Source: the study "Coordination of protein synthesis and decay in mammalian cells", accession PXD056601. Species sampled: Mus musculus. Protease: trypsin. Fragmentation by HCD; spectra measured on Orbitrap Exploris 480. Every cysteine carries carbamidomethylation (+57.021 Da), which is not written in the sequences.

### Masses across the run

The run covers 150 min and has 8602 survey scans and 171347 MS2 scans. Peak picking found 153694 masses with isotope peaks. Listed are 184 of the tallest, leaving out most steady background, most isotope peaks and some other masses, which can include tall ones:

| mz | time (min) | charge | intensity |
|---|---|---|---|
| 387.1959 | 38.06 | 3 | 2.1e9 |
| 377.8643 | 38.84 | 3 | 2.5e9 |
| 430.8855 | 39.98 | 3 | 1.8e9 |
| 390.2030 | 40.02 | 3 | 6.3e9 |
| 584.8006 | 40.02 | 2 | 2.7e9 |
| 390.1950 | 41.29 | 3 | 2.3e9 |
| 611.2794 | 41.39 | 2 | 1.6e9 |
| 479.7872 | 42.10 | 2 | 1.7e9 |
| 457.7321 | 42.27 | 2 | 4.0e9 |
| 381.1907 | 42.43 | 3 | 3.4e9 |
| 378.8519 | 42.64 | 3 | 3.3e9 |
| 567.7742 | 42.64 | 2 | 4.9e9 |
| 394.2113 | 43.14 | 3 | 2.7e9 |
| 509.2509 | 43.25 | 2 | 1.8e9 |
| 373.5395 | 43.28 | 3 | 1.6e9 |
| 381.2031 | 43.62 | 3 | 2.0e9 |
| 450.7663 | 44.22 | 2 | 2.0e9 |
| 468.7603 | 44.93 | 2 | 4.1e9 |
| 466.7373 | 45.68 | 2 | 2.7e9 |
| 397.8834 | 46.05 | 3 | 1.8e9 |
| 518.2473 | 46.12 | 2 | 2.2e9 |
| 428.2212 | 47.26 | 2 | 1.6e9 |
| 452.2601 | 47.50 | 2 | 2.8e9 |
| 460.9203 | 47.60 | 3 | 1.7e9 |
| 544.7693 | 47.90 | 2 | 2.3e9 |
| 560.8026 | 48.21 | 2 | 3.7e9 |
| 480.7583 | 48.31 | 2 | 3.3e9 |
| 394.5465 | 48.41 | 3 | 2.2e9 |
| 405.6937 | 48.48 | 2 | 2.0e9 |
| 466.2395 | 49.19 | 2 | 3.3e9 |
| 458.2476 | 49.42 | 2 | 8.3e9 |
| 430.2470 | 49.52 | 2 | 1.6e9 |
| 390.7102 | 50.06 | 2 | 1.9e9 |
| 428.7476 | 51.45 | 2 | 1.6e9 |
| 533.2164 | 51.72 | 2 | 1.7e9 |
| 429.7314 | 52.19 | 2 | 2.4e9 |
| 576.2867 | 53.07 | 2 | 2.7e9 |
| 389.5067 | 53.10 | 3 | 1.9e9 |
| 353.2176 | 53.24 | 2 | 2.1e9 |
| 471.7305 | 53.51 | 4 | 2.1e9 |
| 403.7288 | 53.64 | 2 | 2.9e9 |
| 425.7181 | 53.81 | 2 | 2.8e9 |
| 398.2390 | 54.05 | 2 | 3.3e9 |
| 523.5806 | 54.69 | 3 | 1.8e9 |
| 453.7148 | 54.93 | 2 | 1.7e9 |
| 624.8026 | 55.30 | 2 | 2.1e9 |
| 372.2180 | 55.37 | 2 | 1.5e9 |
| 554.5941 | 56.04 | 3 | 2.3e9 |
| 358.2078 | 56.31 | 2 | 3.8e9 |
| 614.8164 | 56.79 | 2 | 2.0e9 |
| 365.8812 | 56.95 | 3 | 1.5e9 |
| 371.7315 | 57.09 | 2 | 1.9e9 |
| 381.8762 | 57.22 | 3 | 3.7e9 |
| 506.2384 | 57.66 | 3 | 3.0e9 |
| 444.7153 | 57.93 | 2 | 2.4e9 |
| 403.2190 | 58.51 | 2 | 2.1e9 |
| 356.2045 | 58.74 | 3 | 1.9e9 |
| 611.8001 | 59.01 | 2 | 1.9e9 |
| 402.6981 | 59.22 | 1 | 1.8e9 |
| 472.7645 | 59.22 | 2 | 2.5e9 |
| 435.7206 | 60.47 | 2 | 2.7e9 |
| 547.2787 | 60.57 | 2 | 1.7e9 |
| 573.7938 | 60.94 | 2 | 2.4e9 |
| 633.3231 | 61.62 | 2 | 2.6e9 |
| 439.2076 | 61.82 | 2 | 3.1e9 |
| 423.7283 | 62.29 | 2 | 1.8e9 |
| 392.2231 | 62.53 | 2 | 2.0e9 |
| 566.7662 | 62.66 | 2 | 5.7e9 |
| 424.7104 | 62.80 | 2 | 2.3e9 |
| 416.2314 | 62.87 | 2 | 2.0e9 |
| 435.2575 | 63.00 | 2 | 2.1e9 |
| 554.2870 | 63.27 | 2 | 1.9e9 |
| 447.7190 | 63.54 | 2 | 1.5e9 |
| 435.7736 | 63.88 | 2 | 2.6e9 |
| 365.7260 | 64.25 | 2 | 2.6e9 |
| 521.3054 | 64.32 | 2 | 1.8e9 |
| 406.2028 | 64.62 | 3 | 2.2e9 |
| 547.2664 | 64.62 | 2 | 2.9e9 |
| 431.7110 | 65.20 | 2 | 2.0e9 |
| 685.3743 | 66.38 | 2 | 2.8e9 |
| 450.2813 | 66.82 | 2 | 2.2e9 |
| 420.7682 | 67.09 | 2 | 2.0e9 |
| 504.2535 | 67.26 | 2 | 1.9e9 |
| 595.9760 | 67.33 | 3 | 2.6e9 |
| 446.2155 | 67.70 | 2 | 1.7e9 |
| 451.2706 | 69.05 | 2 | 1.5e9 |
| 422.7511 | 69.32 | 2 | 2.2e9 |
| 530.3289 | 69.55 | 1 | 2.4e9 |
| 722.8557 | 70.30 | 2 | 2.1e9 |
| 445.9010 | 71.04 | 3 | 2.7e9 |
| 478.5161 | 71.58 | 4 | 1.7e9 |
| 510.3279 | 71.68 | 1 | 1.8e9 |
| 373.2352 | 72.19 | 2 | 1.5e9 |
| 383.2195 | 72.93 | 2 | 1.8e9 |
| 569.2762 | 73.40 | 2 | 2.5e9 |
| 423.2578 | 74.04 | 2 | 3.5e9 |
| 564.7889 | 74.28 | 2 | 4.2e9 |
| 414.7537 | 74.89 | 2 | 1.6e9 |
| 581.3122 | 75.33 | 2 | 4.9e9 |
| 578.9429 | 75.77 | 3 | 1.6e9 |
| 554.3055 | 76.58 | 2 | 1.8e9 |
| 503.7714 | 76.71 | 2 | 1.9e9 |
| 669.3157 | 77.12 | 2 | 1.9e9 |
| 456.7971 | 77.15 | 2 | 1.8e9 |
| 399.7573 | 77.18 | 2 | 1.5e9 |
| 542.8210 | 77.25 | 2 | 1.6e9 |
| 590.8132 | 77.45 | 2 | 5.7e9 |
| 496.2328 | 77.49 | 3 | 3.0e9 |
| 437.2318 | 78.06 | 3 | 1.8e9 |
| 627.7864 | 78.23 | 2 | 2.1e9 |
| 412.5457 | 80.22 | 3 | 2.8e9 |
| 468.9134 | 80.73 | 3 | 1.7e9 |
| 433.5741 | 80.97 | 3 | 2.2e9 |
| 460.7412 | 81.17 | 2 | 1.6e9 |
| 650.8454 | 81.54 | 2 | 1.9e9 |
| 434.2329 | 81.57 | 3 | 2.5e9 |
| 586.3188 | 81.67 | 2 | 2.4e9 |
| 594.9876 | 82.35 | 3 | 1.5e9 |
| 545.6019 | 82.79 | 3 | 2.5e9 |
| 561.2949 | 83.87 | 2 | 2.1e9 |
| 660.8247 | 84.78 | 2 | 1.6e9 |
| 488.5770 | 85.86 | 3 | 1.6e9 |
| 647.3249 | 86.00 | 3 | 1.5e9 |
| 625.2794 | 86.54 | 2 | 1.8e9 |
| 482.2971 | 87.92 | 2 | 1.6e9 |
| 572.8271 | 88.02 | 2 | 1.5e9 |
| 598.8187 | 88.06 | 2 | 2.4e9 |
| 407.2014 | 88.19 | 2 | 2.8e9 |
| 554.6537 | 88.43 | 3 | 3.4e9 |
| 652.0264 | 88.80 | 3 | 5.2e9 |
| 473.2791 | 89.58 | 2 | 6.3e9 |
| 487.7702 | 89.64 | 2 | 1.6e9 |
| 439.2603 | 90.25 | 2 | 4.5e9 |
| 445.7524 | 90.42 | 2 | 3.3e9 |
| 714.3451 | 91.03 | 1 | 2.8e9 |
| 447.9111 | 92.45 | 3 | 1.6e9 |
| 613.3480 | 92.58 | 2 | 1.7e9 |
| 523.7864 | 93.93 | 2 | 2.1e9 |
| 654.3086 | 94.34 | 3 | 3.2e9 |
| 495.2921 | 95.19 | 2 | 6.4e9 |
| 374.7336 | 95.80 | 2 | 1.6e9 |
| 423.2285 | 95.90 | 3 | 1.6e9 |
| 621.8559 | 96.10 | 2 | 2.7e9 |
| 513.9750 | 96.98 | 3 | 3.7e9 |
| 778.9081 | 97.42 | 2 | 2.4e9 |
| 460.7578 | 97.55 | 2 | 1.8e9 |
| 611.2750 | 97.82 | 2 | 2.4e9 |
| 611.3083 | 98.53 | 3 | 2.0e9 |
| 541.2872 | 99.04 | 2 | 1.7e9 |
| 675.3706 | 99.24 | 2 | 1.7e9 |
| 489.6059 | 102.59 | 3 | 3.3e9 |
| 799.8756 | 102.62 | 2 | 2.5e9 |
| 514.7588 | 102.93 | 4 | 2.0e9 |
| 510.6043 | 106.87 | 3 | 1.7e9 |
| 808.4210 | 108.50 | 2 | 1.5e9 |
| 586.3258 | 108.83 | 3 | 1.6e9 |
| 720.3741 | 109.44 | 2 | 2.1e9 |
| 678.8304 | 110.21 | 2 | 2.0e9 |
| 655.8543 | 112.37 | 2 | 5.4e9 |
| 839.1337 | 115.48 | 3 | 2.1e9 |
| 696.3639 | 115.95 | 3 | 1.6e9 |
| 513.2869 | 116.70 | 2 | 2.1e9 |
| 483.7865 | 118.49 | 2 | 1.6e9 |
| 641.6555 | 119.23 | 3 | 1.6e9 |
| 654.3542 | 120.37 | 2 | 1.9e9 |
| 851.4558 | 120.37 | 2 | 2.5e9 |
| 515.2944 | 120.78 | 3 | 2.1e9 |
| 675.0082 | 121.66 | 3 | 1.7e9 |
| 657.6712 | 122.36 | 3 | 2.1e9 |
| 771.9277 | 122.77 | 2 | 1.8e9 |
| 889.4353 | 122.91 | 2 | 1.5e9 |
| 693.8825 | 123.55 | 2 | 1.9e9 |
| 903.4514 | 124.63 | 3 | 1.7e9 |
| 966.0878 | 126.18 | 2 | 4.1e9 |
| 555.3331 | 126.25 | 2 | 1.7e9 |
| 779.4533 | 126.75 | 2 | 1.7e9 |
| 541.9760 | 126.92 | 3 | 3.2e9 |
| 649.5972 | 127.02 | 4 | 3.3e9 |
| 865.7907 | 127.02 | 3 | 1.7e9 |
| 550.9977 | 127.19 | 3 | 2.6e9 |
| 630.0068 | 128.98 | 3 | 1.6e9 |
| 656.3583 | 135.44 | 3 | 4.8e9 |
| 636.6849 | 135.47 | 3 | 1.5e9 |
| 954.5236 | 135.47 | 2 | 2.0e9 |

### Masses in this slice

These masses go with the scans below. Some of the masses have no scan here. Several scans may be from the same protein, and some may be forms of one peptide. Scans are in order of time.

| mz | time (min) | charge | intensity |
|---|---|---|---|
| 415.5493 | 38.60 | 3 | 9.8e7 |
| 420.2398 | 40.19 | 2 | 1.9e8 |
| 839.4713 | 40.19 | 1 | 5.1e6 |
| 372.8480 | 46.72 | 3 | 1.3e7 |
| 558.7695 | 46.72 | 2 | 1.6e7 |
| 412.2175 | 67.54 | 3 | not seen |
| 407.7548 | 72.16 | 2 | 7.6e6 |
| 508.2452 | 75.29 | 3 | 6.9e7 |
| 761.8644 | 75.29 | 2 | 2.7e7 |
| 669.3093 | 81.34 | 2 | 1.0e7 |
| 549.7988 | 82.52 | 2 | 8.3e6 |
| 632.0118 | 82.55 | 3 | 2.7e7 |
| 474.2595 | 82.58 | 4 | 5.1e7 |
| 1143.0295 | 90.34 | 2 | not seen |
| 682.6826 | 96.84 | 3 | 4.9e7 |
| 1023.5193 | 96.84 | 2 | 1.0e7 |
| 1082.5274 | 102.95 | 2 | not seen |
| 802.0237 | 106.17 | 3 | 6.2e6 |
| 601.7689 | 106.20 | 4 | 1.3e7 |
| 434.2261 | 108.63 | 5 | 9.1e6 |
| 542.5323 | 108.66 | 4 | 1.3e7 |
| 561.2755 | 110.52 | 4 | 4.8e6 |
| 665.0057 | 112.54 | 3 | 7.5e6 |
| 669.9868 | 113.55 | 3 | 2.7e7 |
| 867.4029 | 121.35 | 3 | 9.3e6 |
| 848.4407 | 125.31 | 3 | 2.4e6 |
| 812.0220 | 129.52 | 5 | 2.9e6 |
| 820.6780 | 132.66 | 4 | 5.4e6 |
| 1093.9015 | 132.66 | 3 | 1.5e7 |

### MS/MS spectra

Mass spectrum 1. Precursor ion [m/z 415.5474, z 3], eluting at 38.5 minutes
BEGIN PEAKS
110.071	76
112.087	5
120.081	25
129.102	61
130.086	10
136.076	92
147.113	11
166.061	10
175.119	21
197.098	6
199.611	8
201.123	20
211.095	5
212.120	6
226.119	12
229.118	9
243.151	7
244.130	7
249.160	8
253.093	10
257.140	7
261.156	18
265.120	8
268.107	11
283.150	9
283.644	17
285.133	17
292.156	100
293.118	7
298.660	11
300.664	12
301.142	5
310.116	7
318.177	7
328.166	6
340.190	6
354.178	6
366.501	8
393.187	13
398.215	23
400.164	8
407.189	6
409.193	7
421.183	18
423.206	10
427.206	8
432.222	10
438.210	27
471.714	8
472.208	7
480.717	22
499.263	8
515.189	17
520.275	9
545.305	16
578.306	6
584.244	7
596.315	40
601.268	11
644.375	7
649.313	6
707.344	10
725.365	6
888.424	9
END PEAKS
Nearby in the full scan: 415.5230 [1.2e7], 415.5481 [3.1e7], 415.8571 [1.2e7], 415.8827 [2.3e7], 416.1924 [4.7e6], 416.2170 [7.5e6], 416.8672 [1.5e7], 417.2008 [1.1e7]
Best candidate: KDLYEPTHGGK (confidence 99%)
Source protein: Bifunctional 3'-phosphoadenosine 5'-phosphosulfate synthase 2 (Papss2, O88428)
Assigned peaks: 110.071 (immonium H); 129.102 (y1-H2O); 130.086 (y1-NH3); 136.076 (immonium Y); 147.113 (y1); 199.611 (y4++); 226.119 (b2-H2O); 244.130 (b2); 261.156 (y3); 298.660 (y6++); 340.190 (b3-NH3); 354.178 (y7-H2O++); 393.187 (internal PTHG); 398.215 (y4); 499.263 (y5); 520.275 (b4); 578.306 (y6-H2O); 596.315 (y6); 649.313 (b5); 707.344 (y7-H2O); 725.365 (y7); 888.424 (y8)

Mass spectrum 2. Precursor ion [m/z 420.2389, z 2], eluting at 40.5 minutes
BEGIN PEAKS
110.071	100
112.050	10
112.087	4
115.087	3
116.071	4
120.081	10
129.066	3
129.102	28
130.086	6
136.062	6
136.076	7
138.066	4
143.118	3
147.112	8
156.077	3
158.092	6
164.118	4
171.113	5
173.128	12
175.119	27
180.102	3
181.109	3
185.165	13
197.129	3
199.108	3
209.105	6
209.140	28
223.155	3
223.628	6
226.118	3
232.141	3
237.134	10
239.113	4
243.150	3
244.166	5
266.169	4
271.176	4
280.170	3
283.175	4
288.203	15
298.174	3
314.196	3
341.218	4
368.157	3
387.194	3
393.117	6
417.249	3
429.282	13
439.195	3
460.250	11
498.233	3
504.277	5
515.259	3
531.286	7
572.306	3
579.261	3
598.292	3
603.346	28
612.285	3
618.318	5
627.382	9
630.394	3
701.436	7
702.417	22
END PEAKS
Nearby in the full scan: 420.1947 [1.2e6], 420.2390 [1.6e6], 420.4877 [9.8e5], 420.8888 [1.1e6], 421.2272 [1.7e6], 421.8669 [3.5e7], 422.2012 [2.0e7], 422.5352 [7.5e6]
Best candidate: HVVSEIR (confidence 99%)
Source protein: Galactokinase (Galk1, Q9R0N0)
Assigned peaks: 110.071 (immonium H); 112.087 (immonium R-NH3); 158.092 (y1-NH3); 175.119 (y1); 209.140 (a2); 237.134 (b2); 271.176 (y2-NH3); 288.203 (y2); 417.249 (y3); 504.277 (y4); 603.346 (y5); 702.417 (y6)
Probably mixed in: SIKENASAGVER (3+), giving 460.250 (y4); 531.286 (y5); 572.306 (b5); 618.318 (y6)

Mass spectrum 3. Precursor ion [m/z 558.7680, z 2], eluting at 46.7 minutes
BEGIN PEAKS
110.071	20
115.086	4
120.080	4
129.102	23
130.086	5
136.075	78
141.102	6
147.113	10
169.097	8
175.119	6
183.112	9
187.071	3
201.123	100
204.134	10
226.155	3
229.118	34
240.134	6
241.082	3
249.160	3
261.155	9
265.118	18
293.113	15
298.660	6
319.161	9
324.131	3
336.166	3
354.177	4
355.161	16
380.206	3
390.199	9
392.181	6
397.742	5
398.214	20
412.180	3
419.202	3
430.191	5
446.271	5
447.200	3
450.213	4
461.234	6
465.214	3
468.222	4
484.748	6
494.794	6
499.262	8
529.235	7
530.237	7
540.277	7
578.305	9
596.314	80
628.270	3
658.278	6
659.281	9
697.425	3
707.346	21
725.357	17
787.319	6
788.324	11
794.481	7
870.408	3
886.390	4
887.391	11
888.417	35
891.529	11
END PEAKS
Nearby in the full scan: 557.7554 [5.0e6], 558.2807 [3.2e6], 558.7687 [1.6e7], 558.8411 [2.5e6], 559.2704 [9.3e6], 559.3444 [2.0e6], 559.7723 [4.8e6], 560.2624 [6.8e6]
Relative to scan 1, this peptide measures about 128.10 Da lighter. The peaks in common include scan 1's y1, y3, y4, y5, y6, y6++, y7 and y8. Shifted by that mass: scan 1's b4 to 392.181 (b3 here).
Best candidate: DLYEPTHGGK (confidence 99%)
Source protein: Bifunctional 3'-phosphoadenosine 5'-phosphosulfate synthase 2 (Papss2, O88428)
Assigned peaks: 110.071 (immonium H); 129.102 (y1-H2O); 130.086 (y1-NH3); 136.075 (immonium Y); 147.113 (y1); 201.123 (a2); 204.134 (y2); 229.118 (b2); 261.155 (y3); 265.118 (internal YE-CO); 293.113 (internal YE); 298.660 (y6++); 336.166 (internal PTH); 354.177 (y7-H2O++); 380.206 (y4-H2O); 392.181 (b3); 398.214 (y4); 499.262 (y5); 578.305 (y6-H2O); 596.314 (y6); 707.346 (y7-H2O); 725.357 (y7); 870.408 (y8-H2O); 888.417 (y8)

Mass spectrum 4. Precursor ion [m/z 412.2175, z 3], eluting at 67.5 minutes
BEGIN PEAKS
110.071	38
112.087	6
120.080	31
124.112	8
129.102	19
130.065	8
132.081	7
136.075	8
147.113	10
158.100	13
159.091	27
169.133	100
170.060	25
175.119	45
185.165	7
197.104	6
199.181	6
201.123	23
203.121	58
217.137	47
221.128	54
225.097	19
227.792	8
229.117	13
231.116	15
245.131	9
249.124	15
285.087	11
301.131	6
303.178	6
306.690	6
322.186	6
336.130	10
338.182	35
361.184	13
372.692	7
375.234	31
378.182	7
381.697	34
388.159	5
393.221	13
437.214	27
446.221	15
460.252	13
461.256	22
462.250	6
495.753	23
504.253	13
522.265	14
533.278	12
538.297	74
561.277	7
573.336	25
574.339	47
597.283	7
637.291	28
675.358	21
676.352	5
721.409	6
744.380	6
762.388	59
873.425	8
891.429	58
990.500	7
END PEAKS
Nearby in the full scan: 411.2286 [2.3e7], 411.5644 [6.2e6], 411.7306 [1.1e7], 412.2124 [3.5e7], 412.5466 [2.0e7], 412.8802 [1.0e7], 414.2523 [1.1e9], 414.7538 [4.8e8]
Best candidate: LMVESHYSLR (confidence 90%)
Source protein: Galactokinase (Galk1, Q9R0N0)
Assigned peaks: 110.071 (immonium H); 112.087 (immonium R-NH3); 136.075 (immonium Y); 175.119 (y1); 197.104 (internal SH-CO); 201.123 (internal SL); 203.121 (internal MV-CO); 217.137 (a2); 225.097 (internal SH); 229.117 (internal VE); 231.116 (internal MV); 245.131 (b2); 301.131 (internal HY); 338.182 (y5++); 372.692 (y6-H2O++); 375.234 (y3); 381.697 (y6++); 388.159 (internal SHY); 437.214 (y7-H2O++); 446.221 (y7++); 495.753 (y8++); 538.297 (y4); 561.277 (y9++); 675.358 (y5); 744.380 (y6-H2O); 762.388 (y6); 873.425 (y7-H2O); 891.429 (y7); 990.500 (y8)

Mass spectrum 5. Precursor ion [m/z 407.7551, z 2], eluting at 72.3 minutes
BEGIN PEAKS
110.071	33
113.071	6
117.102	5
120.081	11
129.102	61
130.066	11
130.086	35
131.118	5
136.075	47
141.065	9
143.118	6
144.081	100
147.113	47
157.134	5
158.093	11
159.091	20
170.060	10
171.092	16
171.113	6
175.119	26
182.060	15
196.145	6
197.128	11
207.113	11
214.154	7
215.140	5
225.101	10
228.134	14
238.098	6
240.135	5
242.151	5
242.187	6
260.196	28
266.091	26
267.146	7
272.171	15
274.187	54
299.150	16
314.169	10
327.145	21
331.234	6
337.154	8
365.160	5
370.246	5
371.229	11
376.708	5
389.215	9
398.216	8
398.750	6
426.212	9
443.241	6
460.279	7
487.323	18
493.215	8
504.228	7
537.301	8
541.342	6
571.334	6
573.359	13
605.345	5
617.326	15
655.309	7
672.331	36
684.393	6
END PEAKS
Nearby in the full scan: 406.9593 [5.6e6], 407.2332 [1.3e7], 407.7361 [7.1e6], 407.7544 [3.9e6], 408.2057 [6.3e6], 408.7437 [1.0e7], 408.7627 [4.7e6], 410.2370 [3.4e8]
Best candidate: QILEALK (confidence 90%); QLAIELK (confidence 5%)
Another sequence also explains some of the peaks.
Source protein: PX domain-containing protein kinase-like protein (Pxk, Q8BX57)
Assigned peaks, assuming the first: 129.102 (y1-H2O); 130.086 (y1-NH3); 147.113 (y1); 214.154 (a2); 242.151 (b2); 242.187 (y2-H2O); 260.196 (y2); 331.234 (y3); 398.750 (parent-H2O++); 460.279 (y4); 537.301 (b5-H2O); 573.359 (y5)

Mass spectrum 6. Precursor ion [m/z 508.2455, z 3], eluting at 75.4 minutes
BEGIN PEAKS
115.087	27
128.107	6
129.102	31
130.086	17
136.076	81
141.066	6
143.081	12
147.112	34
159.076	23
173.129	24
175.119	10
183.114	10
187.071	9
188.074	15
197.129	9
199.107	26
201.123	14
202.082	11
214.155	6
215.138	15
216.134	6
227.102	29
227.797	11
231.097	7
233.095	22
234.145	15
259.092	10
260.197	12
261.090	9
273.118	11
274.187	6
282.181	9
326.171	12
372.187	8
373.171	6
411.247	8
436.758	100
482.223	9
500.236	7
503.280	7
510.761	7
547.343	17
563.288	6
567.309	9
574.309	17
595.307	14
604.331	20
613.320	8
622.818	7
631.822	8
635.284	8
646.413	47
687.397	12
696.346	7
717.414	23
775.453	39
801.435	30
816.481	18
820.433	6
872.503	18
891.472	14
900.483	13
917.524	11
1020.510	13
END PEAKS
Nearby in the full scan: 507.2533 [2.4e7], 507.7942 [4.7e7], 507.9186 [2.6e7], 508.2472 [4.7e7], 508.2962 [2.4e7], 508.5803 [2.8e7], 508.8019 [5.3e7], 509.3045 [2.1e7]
Best candidate: MEELEAGRELMSK (confidence 99%)
Source protein: Galactokinase (Galk1, Q9R0N0)
Assigned peaks: 129.102 (y1-H2O); 130.086 (y1-NH3); 147.112 (y1); 216.134 (y2-H2O); 233.095 (a2); 234.145 (y2); 261.090 (b2); 510.761 (y9++); 567.309 (y10++); 622.818 (y11-H2O++); 631.822 (y11++); 696.346 (y12++); 820.433 (y7); 891.472 (y8); 1020.510 (y9)
Probably mixed in: DAYSGGAVNLYHVR (3+), giving 175.119 (y1); 187.071 (b2); 274.187 (y2); 411.247 (y3); 574.309 (y4); 687.397 (y5); 801.435 (y6)

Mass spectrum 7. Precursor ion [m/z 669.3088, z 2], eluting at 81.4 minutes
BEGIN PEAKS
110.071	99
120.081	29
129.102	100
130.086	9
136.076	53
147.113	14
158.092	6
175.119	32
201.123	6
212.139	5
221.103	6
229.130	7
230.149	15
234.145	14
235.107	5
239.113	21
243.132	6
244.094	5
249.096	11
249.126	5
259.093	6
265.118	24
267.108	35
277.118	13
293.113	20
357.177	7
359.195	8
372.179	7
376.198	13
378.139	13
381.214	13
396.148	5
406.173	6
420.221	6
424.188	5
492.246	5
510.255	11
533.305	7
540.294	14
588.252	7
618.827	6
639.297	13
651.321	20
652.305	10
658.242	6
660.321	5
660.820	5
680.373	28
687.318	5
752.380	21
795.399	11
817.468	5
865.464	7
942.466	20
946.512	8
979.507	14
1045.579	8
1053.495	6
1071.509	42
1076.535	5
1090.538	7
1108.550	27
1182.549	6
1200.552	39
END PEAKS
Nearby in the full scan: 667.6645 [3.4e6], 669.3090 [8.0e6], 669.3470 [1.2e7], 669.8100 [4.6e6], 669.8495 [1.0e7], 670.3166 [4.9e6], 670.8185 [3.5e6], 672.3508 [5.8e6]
Best candidate: HEEFDFISGTR (confidence 99%)
Source protein: Bifunctional 3'-phosphoadenosine 5'-phosphosulfate synthase 2 (Papss2, O88428)
Assigned peaks: 110.071 (immonium H); 120.081 (immonium F); 158.092 (y1-NH3); 175.119 (y1); 201.123 (internal IS); 239.113 (a2); 249.096 (b2-H2O); 259.093 (internal EE); 267.108 (b2); 277.118 (internal EF); 359.195 (internal ISGT); 378.139 (b3-H2O); 396.148 (b3); 420.221 (y4); 533.305 (y5); 658.242 (b5); 680.373 (y6); 795.399 (y7); 942.466 (y8); 1053.495 (y9-H2O); 1071.509 (y9); 1182.549 (y10-H2O); 1200.552 (y10)

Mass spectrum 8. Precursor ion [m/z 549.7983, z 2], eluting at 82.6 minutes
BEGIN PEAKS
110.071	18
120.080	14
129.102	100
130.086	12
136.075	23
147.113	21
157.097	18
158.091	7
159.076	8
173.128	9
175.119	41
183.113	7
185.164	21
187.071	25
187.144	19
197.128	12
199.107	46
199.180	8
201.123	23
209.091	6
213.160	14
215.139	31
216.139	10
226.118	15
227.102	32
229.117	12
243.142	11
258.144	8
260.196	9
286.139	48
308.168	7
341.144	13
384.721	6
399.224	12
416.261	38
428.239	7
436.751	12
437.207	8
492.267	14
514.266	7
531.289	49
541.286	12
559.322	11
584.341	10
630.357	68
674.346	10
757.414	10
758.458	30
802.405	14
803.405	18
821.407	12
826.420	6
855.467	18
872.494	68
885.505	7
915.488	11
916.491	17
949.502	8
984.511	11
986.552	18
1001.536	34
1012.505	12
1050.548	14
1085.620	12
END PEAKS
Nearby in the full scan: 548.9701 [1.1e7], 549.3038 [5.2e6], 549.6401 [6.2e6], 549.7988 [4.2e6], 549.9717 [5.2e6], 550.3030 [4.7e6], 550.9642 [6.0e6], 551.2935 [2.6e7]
Best candidate: PENKVDQIR (confidence 99%)
Source protein: Bifunctional 3'-phosphoadenosine 5'-phosphosulfate synthase 2 (Papss2, O88428)
Assigned peaks: 158.091 (y1-NH3); 175.119 (y1); 199.107 (a2); 209.091 (b2-H2O); 226.118 (b4-H2O++); 227.102 (b2); 341.144 (b3); 416.261 (y3); 428.239 (y7-NH3++); 436.751 (y7++); 492.267 (y8-H2O++); 514.266 (y4-NH3); 531.289 (y4); 541.286 (parent-NH3++); 630.357 (y5); 758.458 (y6); 855.467 (y7-NH3); 872.494 (y7); 984.511 (y8-NH3); 1001.536 (y8)

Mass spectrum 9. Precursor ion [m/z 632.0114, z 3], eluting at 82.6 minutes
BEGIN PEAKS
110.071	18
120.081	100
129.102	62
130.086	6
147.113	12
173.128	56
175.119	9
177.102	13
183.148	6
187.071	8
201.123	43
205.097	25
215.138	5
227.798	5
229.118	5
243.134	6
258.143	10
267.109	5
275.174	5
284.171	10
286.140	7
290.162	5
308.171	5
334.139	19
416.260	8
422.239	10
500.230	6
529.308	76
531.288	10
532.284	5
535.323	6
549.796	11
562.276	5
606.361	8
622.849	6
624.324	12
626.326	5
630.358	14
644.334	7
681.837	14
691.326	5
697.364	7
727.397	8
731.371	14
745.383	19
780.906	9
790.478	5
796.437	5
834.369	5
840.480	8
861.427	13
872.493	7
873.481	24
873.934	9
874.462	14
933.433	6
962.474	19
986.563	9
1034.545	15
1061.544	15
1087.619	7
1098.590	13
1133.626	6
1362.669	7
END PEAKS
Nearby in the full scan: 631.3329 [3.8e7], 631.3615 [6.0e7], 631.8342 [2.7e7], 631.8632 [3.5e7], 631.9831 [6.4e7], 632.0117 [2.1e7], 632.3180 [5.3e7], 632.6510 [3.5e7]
Relative to scan 8, this peptide measures about 795.43 Da heavier. Recurring here: scan 8's y1, y3, y4, y5 and y7.
Best candidate: GIHELFVPENKVDQIR (confidence 99%)
Source protein: Bifunctional 3'-phosphoadenosine 5'-phosphosulfate synthase 2 (Papss2, O88428)
Assigned peaks: 110.071 (immonium H); 120.081 (immonium F); 175.119 (y1); 290.162 (b3-H2O); 308.171 (b3); 416.260 (y3); 531.288 (y4); 532.284 (b5-H2O); 549.796 (y9++); 624.324 (b11-NH3++); 630.358 (y5); 697.364 (b6); 731.371 (b13-NH3++); 796.437 (b7); 872.493 (y7); 1098.590 (y9)
Probably mixed in: TVVTGIEMFHK (2+), giving 147.113 (y1); 201.123 (b2); 284.171 (y2); 562.276 (y4); 691.326 (y5); 861.427 (y7); 962.474 (y8); 1061.544 (y9)

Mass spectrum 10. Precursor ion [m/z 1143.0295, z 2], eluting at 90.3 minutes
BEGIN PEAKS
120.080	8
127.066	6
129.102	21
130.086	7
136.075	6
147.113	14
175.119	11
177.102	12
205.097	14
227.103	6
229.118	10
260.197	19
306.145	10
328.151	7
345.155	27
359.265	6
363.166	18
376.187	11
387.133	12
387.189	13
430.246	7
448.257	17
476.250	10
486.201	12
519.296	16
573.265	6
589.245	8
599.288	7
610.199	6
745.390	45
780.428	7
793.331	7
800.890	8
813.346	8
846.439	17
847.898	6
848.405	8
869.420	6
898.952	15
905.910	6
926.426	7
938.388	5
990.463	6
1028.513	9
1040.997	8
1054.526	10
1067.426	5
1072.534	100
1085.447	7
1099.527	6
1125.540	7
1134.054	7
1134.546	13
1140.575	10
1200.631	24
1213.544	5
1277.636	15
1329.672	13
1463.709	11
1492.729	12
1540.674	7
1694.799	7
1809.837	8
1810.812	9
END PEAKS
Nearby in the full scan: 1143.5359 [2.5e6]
Best candidate: GFTGIDSDYEKPETPECVLK (confidence 99%)
Source protein: Bifunctional 3'-phosphoadenosine 5'-phosphosulfate synthase 2 (Papss2, O88428)
Assigned peaks: 120.080 (immonium F); 129.102 (y1-H2O); 130.086 (y1-NH3); 136.075 (immonium Y); 147.113 (y1); 177.102 (a2); 205.097 (b2); 227.103 (internal PE); 229.118 (internal ID); 260.197 (y2); 306.145 (b3); 328.151 (internal PET); 345.155 (b4-H2O); 359.265 (y3); 363.166 (b4); 387.133 (internal PEC); 387.189 (internal TGID); 448.257 (a5); 476.250 (b5); 486.201 (internal PECV); 519.296 (y4); 573.265 (b6-H2O); 599.288 (internal PECVL); 745.390 (y6); 793.331 (b8); 846.439 (y7); 847.898 (y14++); 848.405 (y14++ M+1); 938.388 (b9-H2O); 990.463 (y17++); 1040.997 (y18++); 1054.526 (y9-H2O); 1067.426 (b10-H2O); 1072.534 (y9); 1085.447 (b10); 1200.631 (y10); 1213.544 (b11); 1329.672 (y11); 1492.729 (y12); 1540.674 (b14); 1694.799 (y14)

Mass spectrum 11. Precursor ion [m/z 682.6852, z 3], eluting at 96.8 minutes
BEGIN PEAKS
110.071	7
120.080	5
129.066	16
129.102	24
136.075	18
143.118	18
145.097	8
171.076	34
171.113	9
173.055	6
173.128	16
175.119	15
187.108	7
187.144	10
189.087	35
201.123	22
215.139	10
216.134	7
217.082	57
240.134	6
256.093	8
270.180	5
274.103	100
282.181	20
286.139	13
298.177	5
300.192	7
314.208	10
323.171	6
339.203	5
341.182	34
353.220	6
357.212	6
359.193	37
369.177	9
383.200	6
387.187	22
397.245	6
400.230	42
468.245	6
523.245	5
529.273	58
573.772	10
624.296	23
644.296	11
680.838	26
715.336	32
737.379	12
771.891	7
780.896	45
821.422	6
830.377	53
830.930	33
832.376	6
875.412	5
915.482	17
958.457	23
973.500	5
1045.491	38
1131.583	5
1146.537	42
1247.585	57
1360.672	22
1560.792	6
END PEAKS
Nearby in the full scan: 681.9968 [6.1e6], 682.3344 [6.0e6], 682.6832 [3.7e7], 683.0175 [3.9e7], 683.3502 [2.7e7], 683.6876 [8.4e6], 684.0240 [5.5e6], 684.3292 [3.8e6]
Best candidate: TDGLVSLLTTSKDADEPQR (confidence 99%)
Source protein: Galactokinase (Galk1, Q9R0N0)
Assigned peaks: 143.118 (internal GL-CO); 171.113 (internal GL); 173.055 (internal DG); 173.128 (internal SL-CO); 175.119 (y1); 187.108 (internal VS); 187.144 (internal LT-CO); 189.087 (a2); 201.123 (internal SL); 215.139 (internal LT); 216.134 (internal SK); 217.082 (b2); 256.093 (b3-H2O); 270.180 (internal GLV); 274.103 (b3); 282.181 (internal LVS-H2O); 286.139 (internal DGL); 300.192 (internal LVS); 314.208 (internal SLL); 357.212 (internal GLVS); 359.193 (a4); 369.177 (b4-H2O); 383.200 (y3-NH3); 387.187 (b4); 400.230 (y3); 468.245 (b5-H2O); 523.245 (y9++); 529.273 (y4); 573.772 (y10++); 624.296 (y11++); 644.296 (y5); 680.838 (y12++); 715.336 (y6); 737.379 (y13++); 771.891 (y14-H2O++); 780.896 (y14++); 821.422 (y15-H2O++); 915.482 (y17++); 958.457 (y8); 1045.491 (y9); 1146.537 (y10); 1247.585 (y11); 1360.672 (y12); 1560.792 (y14)

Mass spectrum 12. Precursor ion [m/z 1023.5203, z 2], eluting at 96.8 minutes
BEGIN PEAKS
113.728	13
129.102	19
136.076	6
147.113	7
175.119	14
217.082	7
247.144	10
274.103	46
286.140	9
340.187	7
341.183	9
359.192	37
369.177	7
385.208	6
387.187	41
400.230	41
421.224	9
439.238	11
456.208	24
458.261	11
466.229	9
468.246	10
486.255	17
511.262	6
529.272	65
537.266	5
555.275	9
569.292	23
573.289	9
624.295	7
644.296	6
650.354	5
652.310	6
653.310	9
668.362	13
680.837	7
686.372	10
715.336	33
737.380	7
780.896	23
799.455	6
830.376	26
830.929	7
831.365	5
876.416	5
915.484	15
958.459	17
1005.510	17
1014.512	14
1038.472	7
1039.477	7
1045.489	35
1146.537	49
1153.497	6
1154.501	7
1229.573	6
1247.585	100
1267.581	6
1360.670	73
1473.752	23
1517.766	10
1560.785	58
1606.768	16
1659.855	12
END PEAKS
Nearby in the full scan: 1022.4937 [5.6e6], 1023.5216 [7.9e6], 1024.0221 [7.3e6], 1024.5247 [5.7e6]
The same neutral mass as scan 11, in a different charge state and at about the same time. The peaks in common include scan 11's y11, y11++, y12, y12++, y13++, y14, y14++ and y17++.
Best candidate: TDGLVSLLTTSKDADEPQR (confidence 99%)
Source protein: Galactokinase (Galk1, Q9R0N0)
Assigned peaks: 175.119 (y1); 217.082 (b2); 274.103 (b3); 286.140 (internal DGL); 359.192 (a4); 369.177 (b4-H2O); 385.208 (internal DGLV); 387.187 (b4); 400.230 (y3); 458.261 (a5); 468.246 (b5-H2O); 486.255 (b5); 511.262 (y4-H2O); 529.272 (y4); 555.275 (b6-H2O); 573.289 (b6); 624.295 (y11++); 644.296 (y5); 668.362 (b7-H2O); 680.837 (y12++); 686.372 (b7); 715.336 (y6); 737.380 (y13++); 780.896 (y14++); 799.455 (b8); 915.484 (y17++); 958.459 (y8); 1014.512 (parent-H2O++); 1045.489 (y9); 1146.537 (y10); 1229.573 (y11-H2O); 1247.585 (y11); 1360.670 (y12); 1473.752 (y13); 1517.766 (b15); 1560.785 (y14); 1659.855 (y15)

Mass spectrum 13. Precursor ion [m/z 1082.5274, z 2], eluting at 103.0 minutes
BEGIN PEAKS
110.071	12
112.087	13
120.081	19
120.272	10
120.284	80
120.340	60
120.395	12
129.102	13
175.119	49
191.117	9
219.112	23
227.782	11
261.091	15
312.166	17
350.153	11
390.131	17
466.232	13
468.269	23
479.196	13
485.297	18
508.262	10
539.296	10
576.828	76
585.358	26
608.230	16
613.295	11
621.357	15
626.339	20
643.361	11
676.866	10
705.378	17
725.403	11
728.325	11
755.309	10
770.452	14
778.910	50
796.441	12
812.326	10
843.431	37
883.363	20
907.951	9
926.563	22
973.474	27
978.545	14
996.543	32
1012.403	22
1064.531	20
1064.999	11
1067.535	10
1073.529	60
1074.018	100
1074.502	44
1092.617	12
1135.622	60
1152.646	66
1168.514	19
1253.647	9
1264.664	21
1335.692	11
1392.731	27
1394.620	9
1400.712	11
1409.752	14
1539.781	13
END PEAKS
Best candidate: none found

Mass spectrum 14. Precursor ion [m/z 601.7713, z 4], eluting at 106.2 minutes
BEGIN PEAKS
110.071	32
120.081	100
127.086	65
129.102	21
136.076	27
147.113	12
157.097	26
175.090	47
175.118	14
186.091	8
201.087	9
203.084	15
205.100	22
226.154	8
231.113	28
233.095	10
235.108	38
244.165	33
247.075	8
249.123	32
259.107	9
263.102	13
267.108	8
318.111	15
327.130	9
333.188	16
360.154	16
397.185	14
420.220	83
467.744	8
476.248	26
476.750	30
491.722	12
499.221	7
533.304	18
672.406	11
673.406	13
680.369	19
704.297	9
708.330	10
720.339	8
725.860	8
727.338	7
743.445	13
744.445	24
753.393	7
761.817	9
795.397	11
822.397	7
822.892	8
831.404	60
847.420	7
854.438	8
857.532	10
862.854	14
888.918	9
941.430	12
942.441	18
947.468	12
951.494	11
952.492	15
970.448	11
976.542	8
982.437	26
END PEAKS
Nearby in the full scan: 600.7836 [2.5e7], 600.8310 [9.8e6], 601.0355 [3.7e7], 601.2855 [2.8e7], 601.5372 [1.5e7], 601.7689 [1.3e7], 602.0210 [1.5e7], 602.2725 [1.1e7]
Against scan 7, this peptide measures about 1066.45 Da heavier. Recurring here: scan 7's y1, y4, y5, y6 and y7.
Best candidate: AMDFYDPARHEEFDFISGTR (confidence 99%)
Source protein: Bifunctional 3'-phosphoadenosine 5'-phosphosulfate synthase 2 (Papss2, O88428)
Assigned peaks: 110.071 (immonium H); 120.081 (immonium F); 136.076 (immonium Y); 175.090 (a2); 175.118 (y1); 203.084 (b2); 235.108 (internal DF-CO); 247.075 (internal MD); 263.102 (internal DF); 267.108 (internal HE); 318.111 (b3); 333.188 (y3); 420.220 (y4); 533.304 (y5); 680.369 (y6); 720.339 (internal PARHEE); 795.397 (y7); 822.397 (y14-H2O++); 822.892 (y14-NH3++); 831.404 (y14++); 862.854 (b14++); 888.918 (y15++); 970.448 (y16++)

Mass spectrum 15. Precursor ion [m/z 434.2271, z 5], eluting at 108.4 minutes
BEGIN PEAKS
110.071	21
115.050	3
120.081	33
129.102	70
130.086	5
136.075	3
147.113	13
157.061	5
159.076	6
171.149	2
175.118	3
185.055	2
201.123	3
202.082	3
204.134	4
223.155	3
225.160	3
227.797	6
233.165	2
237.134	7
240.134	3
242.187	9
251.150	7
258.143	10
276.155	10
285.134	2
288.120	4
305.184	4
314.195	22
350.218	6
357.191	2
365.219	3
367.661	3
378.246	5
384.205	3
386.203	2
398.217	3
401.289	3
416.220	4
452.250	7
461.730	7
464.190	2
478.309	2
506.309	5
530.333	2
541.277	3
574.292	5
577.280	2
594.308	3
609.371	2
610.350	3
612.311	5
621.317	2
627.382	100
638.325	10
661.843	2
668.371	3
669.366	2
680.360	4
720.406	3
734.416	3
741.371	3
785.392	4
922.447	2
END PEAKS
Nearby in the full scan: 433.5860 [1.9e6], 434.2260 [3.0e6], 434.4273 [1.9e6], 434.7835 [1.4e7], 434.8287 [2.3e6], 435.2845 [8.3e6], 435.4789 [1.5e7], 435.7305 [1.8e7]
Best candidate: SNFVHLFVSTLHFPHEQK (confidence 90%)
Source protein: Torsin-1B (Tor1b, Q9ER41)
Assigned peaks: 110.071 (immonium H); 120.081 (immonium F); 129.102 (y1-H2O); 130.086 (y1-NH3); 147.113 (y1); 185.055 (b2-NH3); 202.082 (b2); 258.143 (y2-NH3); 350.218 (internal VHL); 384.205 (internal FVH); 386.203 (y3-H2O); 398.217 (internal HLF); 461.730 (y7++); 541.277 (y4); 612.311 (y10++); 638.325 (y5); 661.843 (y11++); 785.392 (y6); 922.447 (y7)

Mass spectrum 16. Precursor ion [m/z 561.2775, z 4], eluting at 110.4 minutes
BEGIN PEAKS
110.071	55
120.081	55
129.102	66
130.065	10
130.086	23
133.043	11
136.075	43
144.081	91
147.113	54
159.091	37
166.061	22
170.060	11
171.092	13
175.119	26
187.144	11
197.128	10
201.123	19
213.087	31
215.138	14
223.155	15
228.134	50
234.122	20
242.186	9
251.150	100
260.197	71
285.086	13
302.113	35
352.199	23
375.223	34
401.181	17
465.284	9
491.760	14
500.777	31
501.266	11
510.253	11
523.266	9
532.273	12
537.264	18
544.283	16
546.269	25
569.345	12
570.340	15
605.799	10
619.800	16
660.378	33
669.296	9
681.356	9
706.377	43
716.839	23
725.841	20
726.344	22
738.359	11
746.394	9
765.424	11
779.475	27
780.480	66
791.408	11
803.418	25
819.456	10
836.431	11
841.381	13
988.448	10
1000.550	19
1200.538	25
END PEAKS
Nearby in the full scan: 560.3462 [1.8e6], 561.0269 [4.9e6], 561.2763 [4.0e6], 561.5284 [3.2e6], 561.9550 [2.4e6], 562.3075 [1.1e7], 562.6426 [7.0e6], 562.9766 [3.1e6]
Best candidate: LHTLVTEHCFPDMVWDLK picked at isotope +1 (confidence 99%)
Source protein: Large ribosomal subunit protein mL45 (Mrpl45, Q9D0Q7)
Assigned peaks: 110.071 (immonium H); 120.081 (immonium F); 129.102 (y1-H2O); 130.086 (y1-NH3); 133.043 (immonium C(cam)); 147.113 (y1); 159.091 (immonium W); 223.155 (a2); 242.186 (y2-H2O); 251.150 (b2); 260.197 (y2); 352.199 (b3); 375.223 (y3); 401.181 (internal VWD); 465.284 (b4); 537.264 (b9-H2O++); 544.283 (y4-NH3); 546.269 (b9++); 619.800 (b10++); 660.378 (y5); 716.839 (b12-H2O++); 725.841 (b12++); 726.344 (b12++ M+1); 791.408 (y6)

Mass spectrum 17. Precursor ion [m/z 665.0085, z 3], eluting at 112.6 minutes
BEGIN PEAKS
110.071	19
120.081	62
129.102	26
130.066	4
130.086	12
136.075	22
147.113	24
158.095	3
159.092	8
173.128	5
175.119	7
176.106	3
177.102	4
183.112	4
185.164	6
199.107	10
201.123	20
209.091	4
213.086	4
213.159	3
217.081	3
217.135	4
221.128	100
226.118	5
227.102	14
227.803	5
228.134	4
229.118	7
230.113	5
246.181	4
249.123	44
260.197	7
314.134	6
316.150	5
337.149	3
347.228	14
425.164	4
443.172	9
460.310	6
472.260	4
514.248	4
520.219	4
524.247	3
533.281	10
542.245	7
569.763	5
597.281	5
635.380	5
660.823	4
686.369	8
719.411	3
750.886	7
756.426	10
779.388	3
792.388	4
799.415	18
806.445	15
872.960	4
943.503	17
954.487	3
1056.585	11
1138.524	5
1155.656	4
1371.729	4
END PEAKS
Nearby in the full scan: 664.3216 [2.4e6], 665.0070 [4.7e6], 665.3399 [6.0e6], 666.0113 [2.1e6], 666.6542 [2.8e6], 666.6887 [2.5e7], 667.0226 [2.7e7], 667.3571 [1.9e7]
Best candidate: TFFPESEVLHSCVISLK (confidence 99%)
Source protein: BRCA1-A complex subunit Abraxas 1 (Abraxas1, Q8BPZ8)
Assigned peaks: 110.071 (immonium H); 120.081 (immonium F); 129.102 (y1-H2O); 130.086 (y1-NH3); 147.113 (y1); 173.128 (internal IS-CO); 183.112 (internal IS-H2O); 185.164 (internal VL-CO); 199.107 (internal PE-CO); 201.123 (internal IS); 209.091 (internal PE-H2O); 213.159 (internal VL); 217.081 (internal ES); 221.128 (a2); 227.102 (internal PE); 229.118 (internal EV); 249.123 (b2); 260.197 (y2); 314.134 (internal PES); 316.150 (internal SEV); 347.228 (y3); 460.310 (y4); 472.260 (y8++); 533.281 (y14+++); 542.245 (internal PESEV); 686.369 (y12++); 719.411 (y6); 750.886 (y13++); 799.415 (y14++); 806.445 (y7); 943.503 (y8); 1056.585 (y9); 1155.656 (y10); 1371.729 (y12)

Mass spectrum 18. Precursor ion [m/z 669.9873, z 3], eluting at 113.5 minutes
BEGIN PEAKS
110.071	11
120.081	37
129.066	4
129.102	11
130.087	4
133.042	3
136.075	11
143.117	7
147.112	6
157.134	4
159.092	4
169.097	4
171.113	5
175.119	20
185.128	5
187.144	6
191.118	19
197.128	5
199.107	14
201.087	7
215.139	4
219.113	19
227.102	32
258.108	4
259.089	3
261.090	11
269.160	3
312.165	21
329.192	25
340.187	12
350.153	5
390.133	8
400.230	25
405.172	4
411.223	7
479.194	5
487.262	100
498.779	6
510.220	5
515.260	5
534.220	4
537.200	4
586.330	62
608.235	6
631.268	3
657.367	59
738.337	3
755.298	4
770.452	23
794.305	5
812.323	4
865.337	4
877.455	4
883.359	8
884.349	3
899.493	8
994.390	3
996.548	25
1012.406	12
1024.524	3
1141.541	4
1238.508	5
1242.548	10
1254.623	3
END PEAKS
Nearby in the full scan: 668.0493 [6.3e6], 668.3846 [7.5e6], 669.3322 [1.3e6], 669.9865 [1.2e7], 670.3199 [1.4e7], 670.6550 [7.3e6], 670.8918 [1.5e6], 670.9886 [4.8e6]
Best candidate: AFMEEFGAEPELAVSAPGR (confidence 99%)
Source protein: Galactokinase (Galk1, Q9R0N0)
Assigned peaks: 120.081 (immonium F); 129.066 (internal GA); 143.117 (internal AV-CO); 157.134 (internal LA-CO); 169.097 (internal AP); 171.113 (internal AV); 175.119 (y1); 185.128 (internal LA); 191.118 (a2); 199.107 (internal EP-CO); 201.087 (internal AE); 219.113 (b2); 227.102 (internal EP); 258.108 (internal GAE); 261.090 (internal ME); 312.165 (y3-NH3); 329.192 (y3); 340.187 (internal PEL); 350.153 (b3); 390.133 (internal MEE); 400.230 (y4); 411.223 (internal PELA); 479.194 (b4); 487.262 (y5); 498.779 (y10++); 537.200 (internal FMEE); 586.330 (y6); 608.235 (b5); 657.367 (y7); 770.452 (y8); 812.323 (b7); 883.359 (b8); 899.493 (y9); 994.390 (b9-H2O); 996.548 (y10); 1012.406 (b9); 1238.508 (b11)

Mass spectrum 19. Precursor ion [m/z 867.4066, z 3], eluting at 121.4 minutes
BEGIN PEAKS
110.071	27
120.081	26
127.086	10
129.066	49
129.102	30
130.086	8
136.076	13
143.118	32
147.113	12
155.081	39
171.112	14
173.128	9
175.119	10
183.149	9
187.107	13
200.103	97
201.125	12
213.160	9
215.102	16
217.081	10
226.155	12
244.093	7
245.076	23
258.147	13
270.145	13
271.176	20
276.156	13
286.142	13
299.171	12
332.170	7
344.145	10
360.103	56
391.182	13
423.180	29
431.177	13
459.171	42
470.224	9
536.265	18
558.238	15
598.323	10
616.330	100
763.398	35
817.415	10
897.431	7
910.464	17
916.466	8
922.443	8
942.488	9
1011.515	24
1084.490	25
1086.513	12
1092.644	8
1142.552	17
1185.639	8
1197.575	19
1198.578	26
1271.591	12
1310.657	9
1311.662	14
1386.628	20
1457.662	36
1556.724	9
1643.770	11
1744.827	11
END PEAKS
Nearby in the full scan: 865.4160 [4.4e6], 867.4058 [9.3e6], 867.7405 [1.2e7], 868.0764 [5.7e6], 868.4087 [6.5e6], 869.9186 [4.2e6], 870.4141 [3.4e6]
Best candidate: GAAVDEDVVTSVADEMTFFPKDEK (confidence 99%)
Source protein: Torsin-1B (Tor1b, Q9ER41)
Assigned peaks: 120.081 (immonium F); 129.066 (b2); 129.102 (y1-H2O); 130.086 (y1-NH3); 143.118 (internal AV-CO); 147.113 (y1); 171.112 (internal AV); 173.128 (internal VT-CO); 187.107 (internal SV); 200.103 (b3); 201.125 (internal VT); 215.102 (internal VD); 217.081 (internal DE-CO); 226.155 (internal PK); 245.076 (internal DE); 258.147 (y2-H2O); 271.176 (a4); 276.156 (y2); 286.142 (internal AVD); 299.171 (b4); 344.145 (internal VDE); 360.103 (internal DED); 391.182 (y3); 459.171 (internal VDED); 470.224 (internal PKDE); 598.323 (y5-H2O); 616.330 (y5); 763.398 (y6); 910.464 (y7); 922.443 (y16++); 1011.515 (y8); 1142.552 (y9); 1271.591 (y10); 1386.628 (y11); 1457.662 (y12); 1556.724 (y13); 1643.770 (y14)

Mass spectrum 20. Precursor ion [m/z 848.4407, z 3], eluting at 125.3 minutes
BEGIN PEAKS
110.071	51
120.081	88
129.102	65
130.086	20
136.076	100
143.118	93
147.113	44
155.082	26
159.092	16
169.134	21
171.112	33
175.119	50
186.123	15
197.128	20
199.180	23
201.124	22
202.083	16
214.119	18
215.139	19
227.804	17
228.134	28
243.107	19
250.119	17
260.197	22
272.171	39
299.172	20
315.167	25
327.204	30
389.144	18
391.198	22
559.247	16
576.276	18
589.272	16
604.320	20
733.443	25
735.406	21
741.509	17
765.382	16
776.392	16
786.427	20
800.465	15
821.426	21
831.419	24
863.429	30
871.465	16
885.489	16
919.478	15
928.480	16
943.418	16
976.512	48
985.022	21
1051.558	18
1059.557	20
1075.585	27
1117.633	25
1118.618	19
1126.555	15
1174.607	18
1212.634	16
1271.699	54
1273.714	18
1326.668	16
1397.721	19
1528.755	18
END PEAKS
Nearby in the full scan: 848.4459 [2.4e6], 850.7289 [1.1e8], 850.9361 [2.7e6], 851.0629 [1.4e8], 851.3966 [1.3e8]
Best candidate: GLQNYLNVIMANHVLSNCELLK (confidence 99%)
Source protein: PX domain-containing protein kinase-like protein (Pxk, Q8BX57)
Assigned peaks: 110.071 (immonium H); 129.102 (y1-H2O); 130.086 (y1-NH3); 136.076 (immonium Y); 143.118 (a2); 147.113 (y1); 171.112 (b2); 260.197 (y2); 299.172 (b3); 315.167 (internal LSN); 327.204 (internal LNV); 391.198 (internal NYL); 559.247 (b5-NH3); 576.276 (b5); 776.392 (y6); 821.426 (y14++); 863.429 (y7); 919.478 (y16-NH3++); 976.512 (y8); 1075.585 (y9); 1212.634 (y10); 1326.668 (y11); 1397.721 (y12); 1528.755 (y13)

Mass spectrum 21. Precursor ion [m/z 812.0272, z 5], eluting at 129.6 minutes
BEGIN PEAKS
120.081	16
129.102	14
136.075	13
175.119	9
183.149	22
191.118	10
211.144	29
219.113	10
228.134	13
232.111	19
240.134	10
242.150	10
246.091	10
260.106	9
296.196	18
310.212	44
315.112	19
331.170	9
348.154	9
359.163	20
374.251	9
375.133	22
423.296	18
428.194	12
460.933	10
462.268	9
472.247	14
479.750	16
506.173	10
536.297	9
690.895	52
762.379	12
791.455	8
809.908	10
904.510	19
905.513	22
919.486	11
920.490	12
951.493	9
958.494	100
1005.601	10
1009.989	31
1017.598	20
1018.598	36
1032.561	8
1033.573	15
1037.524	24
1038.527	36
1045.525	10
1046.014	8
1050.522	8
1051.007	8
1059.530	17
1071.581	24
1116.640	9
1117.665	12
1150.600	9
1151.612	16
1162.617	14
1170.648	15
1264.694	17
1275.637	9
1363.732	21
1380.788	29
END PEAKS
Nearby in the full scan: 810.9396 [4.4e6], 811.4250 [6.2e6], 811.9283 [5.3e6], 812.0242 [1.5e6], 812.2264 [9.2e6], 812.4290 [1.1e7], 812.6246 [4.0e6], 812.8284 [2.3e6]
Best candidate: EKEYLQTLHFDTLLDDGVINMSIPIVLPVSADDKAR (confidence 90%)
Source protein: a variant or close relative of Bifunctional 3'-phosphoadenosine 5'-phosphosulfate synthase 2 (Papss2, O88428)
Assigned peaks: 120.081 (immonium F); 136.075 (immonium Y); 175.119 (y1); 183.149 (internal IP-CO); 211.144 (internal IP); 228.134 (internal IN); 240.134 (b2-H2O); 242.150 (internal LQ); 246.091 (internal NM); 310.212 (internal PIV); 374.251 (y3); 423.296 (internal IPIV); 460.933 (y13+++); 472.247 (y4-NH3); 479.750 (y9++); 536.297 (y10++); 690.895 (y13++); 762.379 (y7); 809.908 (b13++); 958.494 (y9); 1009.989 (b17++); 1050.522 (b18-H2O++); 1051.007 (b18-NH3++); 1059.530 (b18++); 1071.581 (y10); 1151.612 (b31+++); 1170.648 (y11); 1380.788 (y13)
Probably mixed in: CVDMVISELISTVR (2+), giving 260.106 (b2); 375.133 (b3); 462.268 (y4); 506.173 (b4); 904.510 (y8); 1017.598 (y9)

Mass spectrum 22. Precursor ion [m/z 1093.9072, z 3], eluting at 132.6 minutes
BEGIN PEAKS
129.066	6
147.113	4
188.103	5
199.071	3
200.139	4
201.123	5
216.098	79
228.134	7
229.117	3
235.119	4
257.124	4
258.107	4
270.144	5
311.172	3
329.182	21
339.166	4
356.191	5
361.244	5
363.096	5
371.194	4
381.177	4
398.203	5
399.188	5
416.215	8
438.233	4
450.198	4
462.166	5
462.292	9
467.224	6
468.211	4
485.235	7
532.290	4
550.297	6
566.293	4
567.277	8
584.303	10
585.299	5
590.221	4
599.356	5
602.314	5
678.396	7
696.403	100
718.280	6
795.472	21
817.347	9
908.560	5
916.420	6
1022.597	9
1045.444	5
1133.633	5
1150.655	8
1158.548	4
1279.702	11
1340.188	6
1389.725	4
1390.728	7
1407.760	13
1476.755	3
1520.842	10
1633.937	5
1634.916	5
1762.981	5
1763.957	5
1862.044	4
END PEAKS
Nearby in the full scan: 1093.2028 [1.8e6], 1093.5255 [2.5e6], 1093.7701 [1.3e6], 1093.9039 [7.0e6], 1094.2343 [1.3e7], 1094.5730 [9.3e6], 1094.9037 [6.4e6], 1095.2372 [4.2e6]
Best candidate: TNLSSVSDCVQQVVELLQEQNIVPHTTIK (confidence 90%)
Source protein: Bifunctional 3'-phosphoadenosine 5'-phosphosulfate synthase 2 (Papss2, O88428)
Assigned peaks: 147.113 (y1); 188.103 (a2); 199.071 (b2-NH3); 200.139 (internal NL-CO); 201.123 (internal LS); 216.098 (b2); 228.134 (internal NL); 229.117 (internal VE); 235.119 (internal PH); 257.124 (internal QQ); 258.107 (internal QE); 311.172 (b3-H2O); 329.182 (b3); 356.191 (internal VQQ); 361.244 (y3); 363.096 (internal SDC); 371.194 (internal LQE); 398.203 (b4-H2O); 399.188 (b4-NH3); 416.215 (b4); 462.166 (internal VSDC); 462.292 (y4); 485.235 (b5-H2O); 550.297 (internal PHTTI); 584.303 (b6-H2O); 599.356 (y5); 602.314 (b6); 678.396 (y6-H2O); 696.403 (y6); 795.472 (y7); 908.560 (y8); 1022.597 (y9); 1133.633 (y10-NH3); 1150.655 (y10); 1279.702 (y11); 1390.728 (y12-NH3); 1407.760 (y12); 1520.842 (y13); 1633.937 (y14); 1762.981 (y15); 1862.044 (y16)

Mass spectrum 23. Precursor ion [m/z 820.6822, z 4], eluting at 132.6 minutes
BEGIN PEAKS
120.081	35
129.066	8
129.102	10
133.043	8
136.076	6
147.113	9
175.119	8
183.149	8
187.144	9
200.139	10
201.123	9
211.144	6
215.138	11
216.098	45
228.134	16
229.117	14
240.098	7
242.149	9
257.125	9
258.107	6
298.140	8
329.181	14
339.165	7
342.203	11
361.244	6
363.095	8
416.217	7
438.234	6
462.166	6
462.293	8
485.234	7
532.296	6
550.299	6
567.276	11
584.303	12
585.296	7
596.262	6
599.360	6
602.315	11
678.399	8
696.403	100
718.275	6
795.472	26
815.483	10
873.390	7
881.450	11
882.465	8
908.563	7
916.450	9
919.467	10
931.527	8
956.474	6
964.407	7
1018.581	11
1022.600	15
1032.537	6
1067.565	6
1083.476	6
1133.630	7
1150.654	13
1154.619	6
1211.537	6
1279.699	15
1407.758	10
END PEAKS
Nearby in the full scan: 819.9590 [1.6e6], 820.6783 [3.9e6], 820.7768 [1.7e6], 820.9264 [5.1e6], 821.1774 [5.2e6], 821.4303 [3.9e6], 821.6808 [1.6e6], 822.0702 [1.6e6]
The same neutral mass as scan 22, in a different charge state and at about the same time. The peaks in common include scan 22's y4, y6, y7, y8, y9, y10, y11 and y12.
Best candidate: TNLSSVSDCVQQVVELLQEQNIVPHTTIK (confidence 90%)
Source protein: Bifunctional 3'-phosphoadenosine 5'-phosphosulfate synthase 2 (Papss2, O88428)
Assigned peaks: 129.102 (y1-H2O); 133.043 (immonium C(cam)); 147.113 (y1); 187.144 (internal TI-CO); 200.139 (internal NL-CO); 201.123 (internal LS); 215.138 (internal TI); 216.098 (b2); 228.134 (internal NL); 229.117 (internal VE); 240.098 (internal QE-H2O); 242.149 (internal LQ); 257.125 (internal QQ); 258.107 (internal QE); 329.181 (b3); 342.203 (internal VEL); 361.244 (y3); 363.095 (internal SDC); 416.217 (b4); 462.166 (internal VSDC); 462.293 (y4); 485.234 (b5-H2O); 550.299 (internal PHTTI); 584.303 (b6-H2O); 602.315 (b6); 678.399 (y6-H2O); 696.403 (y6); 795.472 (y7); 908.563 (y8); 931.527 (y16++); 964.407 (b9); 1022.600 (y9); 1133.630 (y10-NH3); 1150.654 (y10); 1279.699 (y11); 1407.758 (y12)

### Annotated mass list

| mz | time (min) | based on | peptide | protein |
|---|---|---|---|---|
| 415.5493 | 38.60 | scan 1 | KDLYEPTHGGK | Papss2 |
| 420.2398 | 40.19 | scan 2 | HVVSEIR | Galk1 |
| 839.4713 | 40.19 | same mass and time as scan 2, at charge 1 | HVVSEIR | Galk1 |
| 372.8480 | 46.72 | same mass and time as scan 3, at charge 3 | DLYEPTHGGK | Papss2 |
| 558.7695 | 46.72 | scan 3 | DLYEPTHGGK | Papss2 |
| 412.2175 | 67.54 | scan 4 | LMVESHYSLR | Galk1 |
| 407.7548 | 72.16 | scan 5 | QILEALK | Pxk |
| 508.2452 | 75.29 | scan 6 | MEELEAGRELMSK | Galk1 |
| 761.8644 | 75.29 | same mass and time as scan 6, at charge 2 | MEELEAGRELMSK | Galk1 |
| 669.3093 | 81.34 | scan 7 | HEEFDFISGTR | Papss2 |
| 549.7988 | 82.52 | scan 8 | PENKVDQIR | Papss2 |
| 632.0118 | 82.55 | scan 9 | GIHELFVPENKVDQIR | Papss2 |
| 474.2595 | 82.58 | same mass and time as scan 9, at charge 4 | GIHELFVPENKVDQIR | Papss2 |
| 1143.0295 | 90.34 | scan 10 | GFTGIDSDYEKPETPECVLK | Papss2 |
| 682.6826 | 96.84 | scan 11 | TDGLVSLLTTSKDADEPQR | Galk1 |
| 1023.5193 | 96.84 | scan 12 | TDGLVSLLTTSKDADEPQR | Galk1 |
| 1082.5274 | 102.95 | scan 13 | not assigned | - |
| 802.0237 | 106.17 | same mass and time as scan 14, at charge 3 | AMDFYDPARHEEFDFISGTR | Papss2 |
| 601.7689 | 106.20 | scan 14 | AMDFYDPARHEEFDFISGTR | Papss2 |
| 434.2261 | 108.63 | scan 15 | SNFVHLFVSTLHFPHEQK | Tor1b |
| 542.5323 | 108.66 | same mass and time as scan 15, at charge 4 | SNFVHLFVSTLHFPHEQK | Tor1b |
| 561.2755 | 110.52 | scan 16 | LHTLVTEHCFPDMVWDLK picked at isotope +1 | Mrpl45 |
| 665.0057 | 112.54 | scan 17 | TFFPESEVLHSCVISLK | Abraxas1 |
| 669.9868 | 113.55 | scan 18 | AFMEEFGAEPELAVSAPGR | Galk1 |
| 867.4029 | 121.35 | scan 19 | GAAVDEDVVTSVADEMTFFPKDEK | Tor1b |
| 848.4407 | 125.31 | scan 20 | GLQNYLNVIMANHVLSNCELLK | Pxk |
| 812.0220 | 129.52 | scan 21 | EKEYLQTLHFDTLLDDGVINMSIPIVLPVSADDKAR | a variant or close relative of Papss2 |
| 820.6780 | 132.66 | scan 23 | TNLSSVSDCVQQVVELLQEQNIVPHTTIK | Papss2 |
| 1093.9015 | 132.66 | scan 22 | TNLSSVSDCVQQVVELLQEQNIVPHTTIK | Papss2 |

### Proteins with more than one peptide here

- Scans 1, 3, 7, 8, 9, 10, 14, 21, 22 and 23: 9 peptides of Bifunctional 3'-phosphoadenosine 5'-phosphosulfate synthase 2 (Papss2, O88428) or of its close relatives.
- Scans 2, 4, 6, 11, 12 and 18: 5 peptides of Galactokinase (Galk1, Q9R0N0). These scans cover residues 19-37, 69-87, 260-272, 280-286 and 306-315 of its 392 residues.
- Scans 5 and 20: 2 peptides of PX domain-containing protein kinase-like protein (Pxk, Q8BX57). These scans cover residues 95-116 and 271-277 of its 582 residues.
- Scans 15 and 19: 2 peptides of Torsin-1B (Tor1b, Q9ER41). These scans cover residues 133-150 and 296-319 of its 336 residues.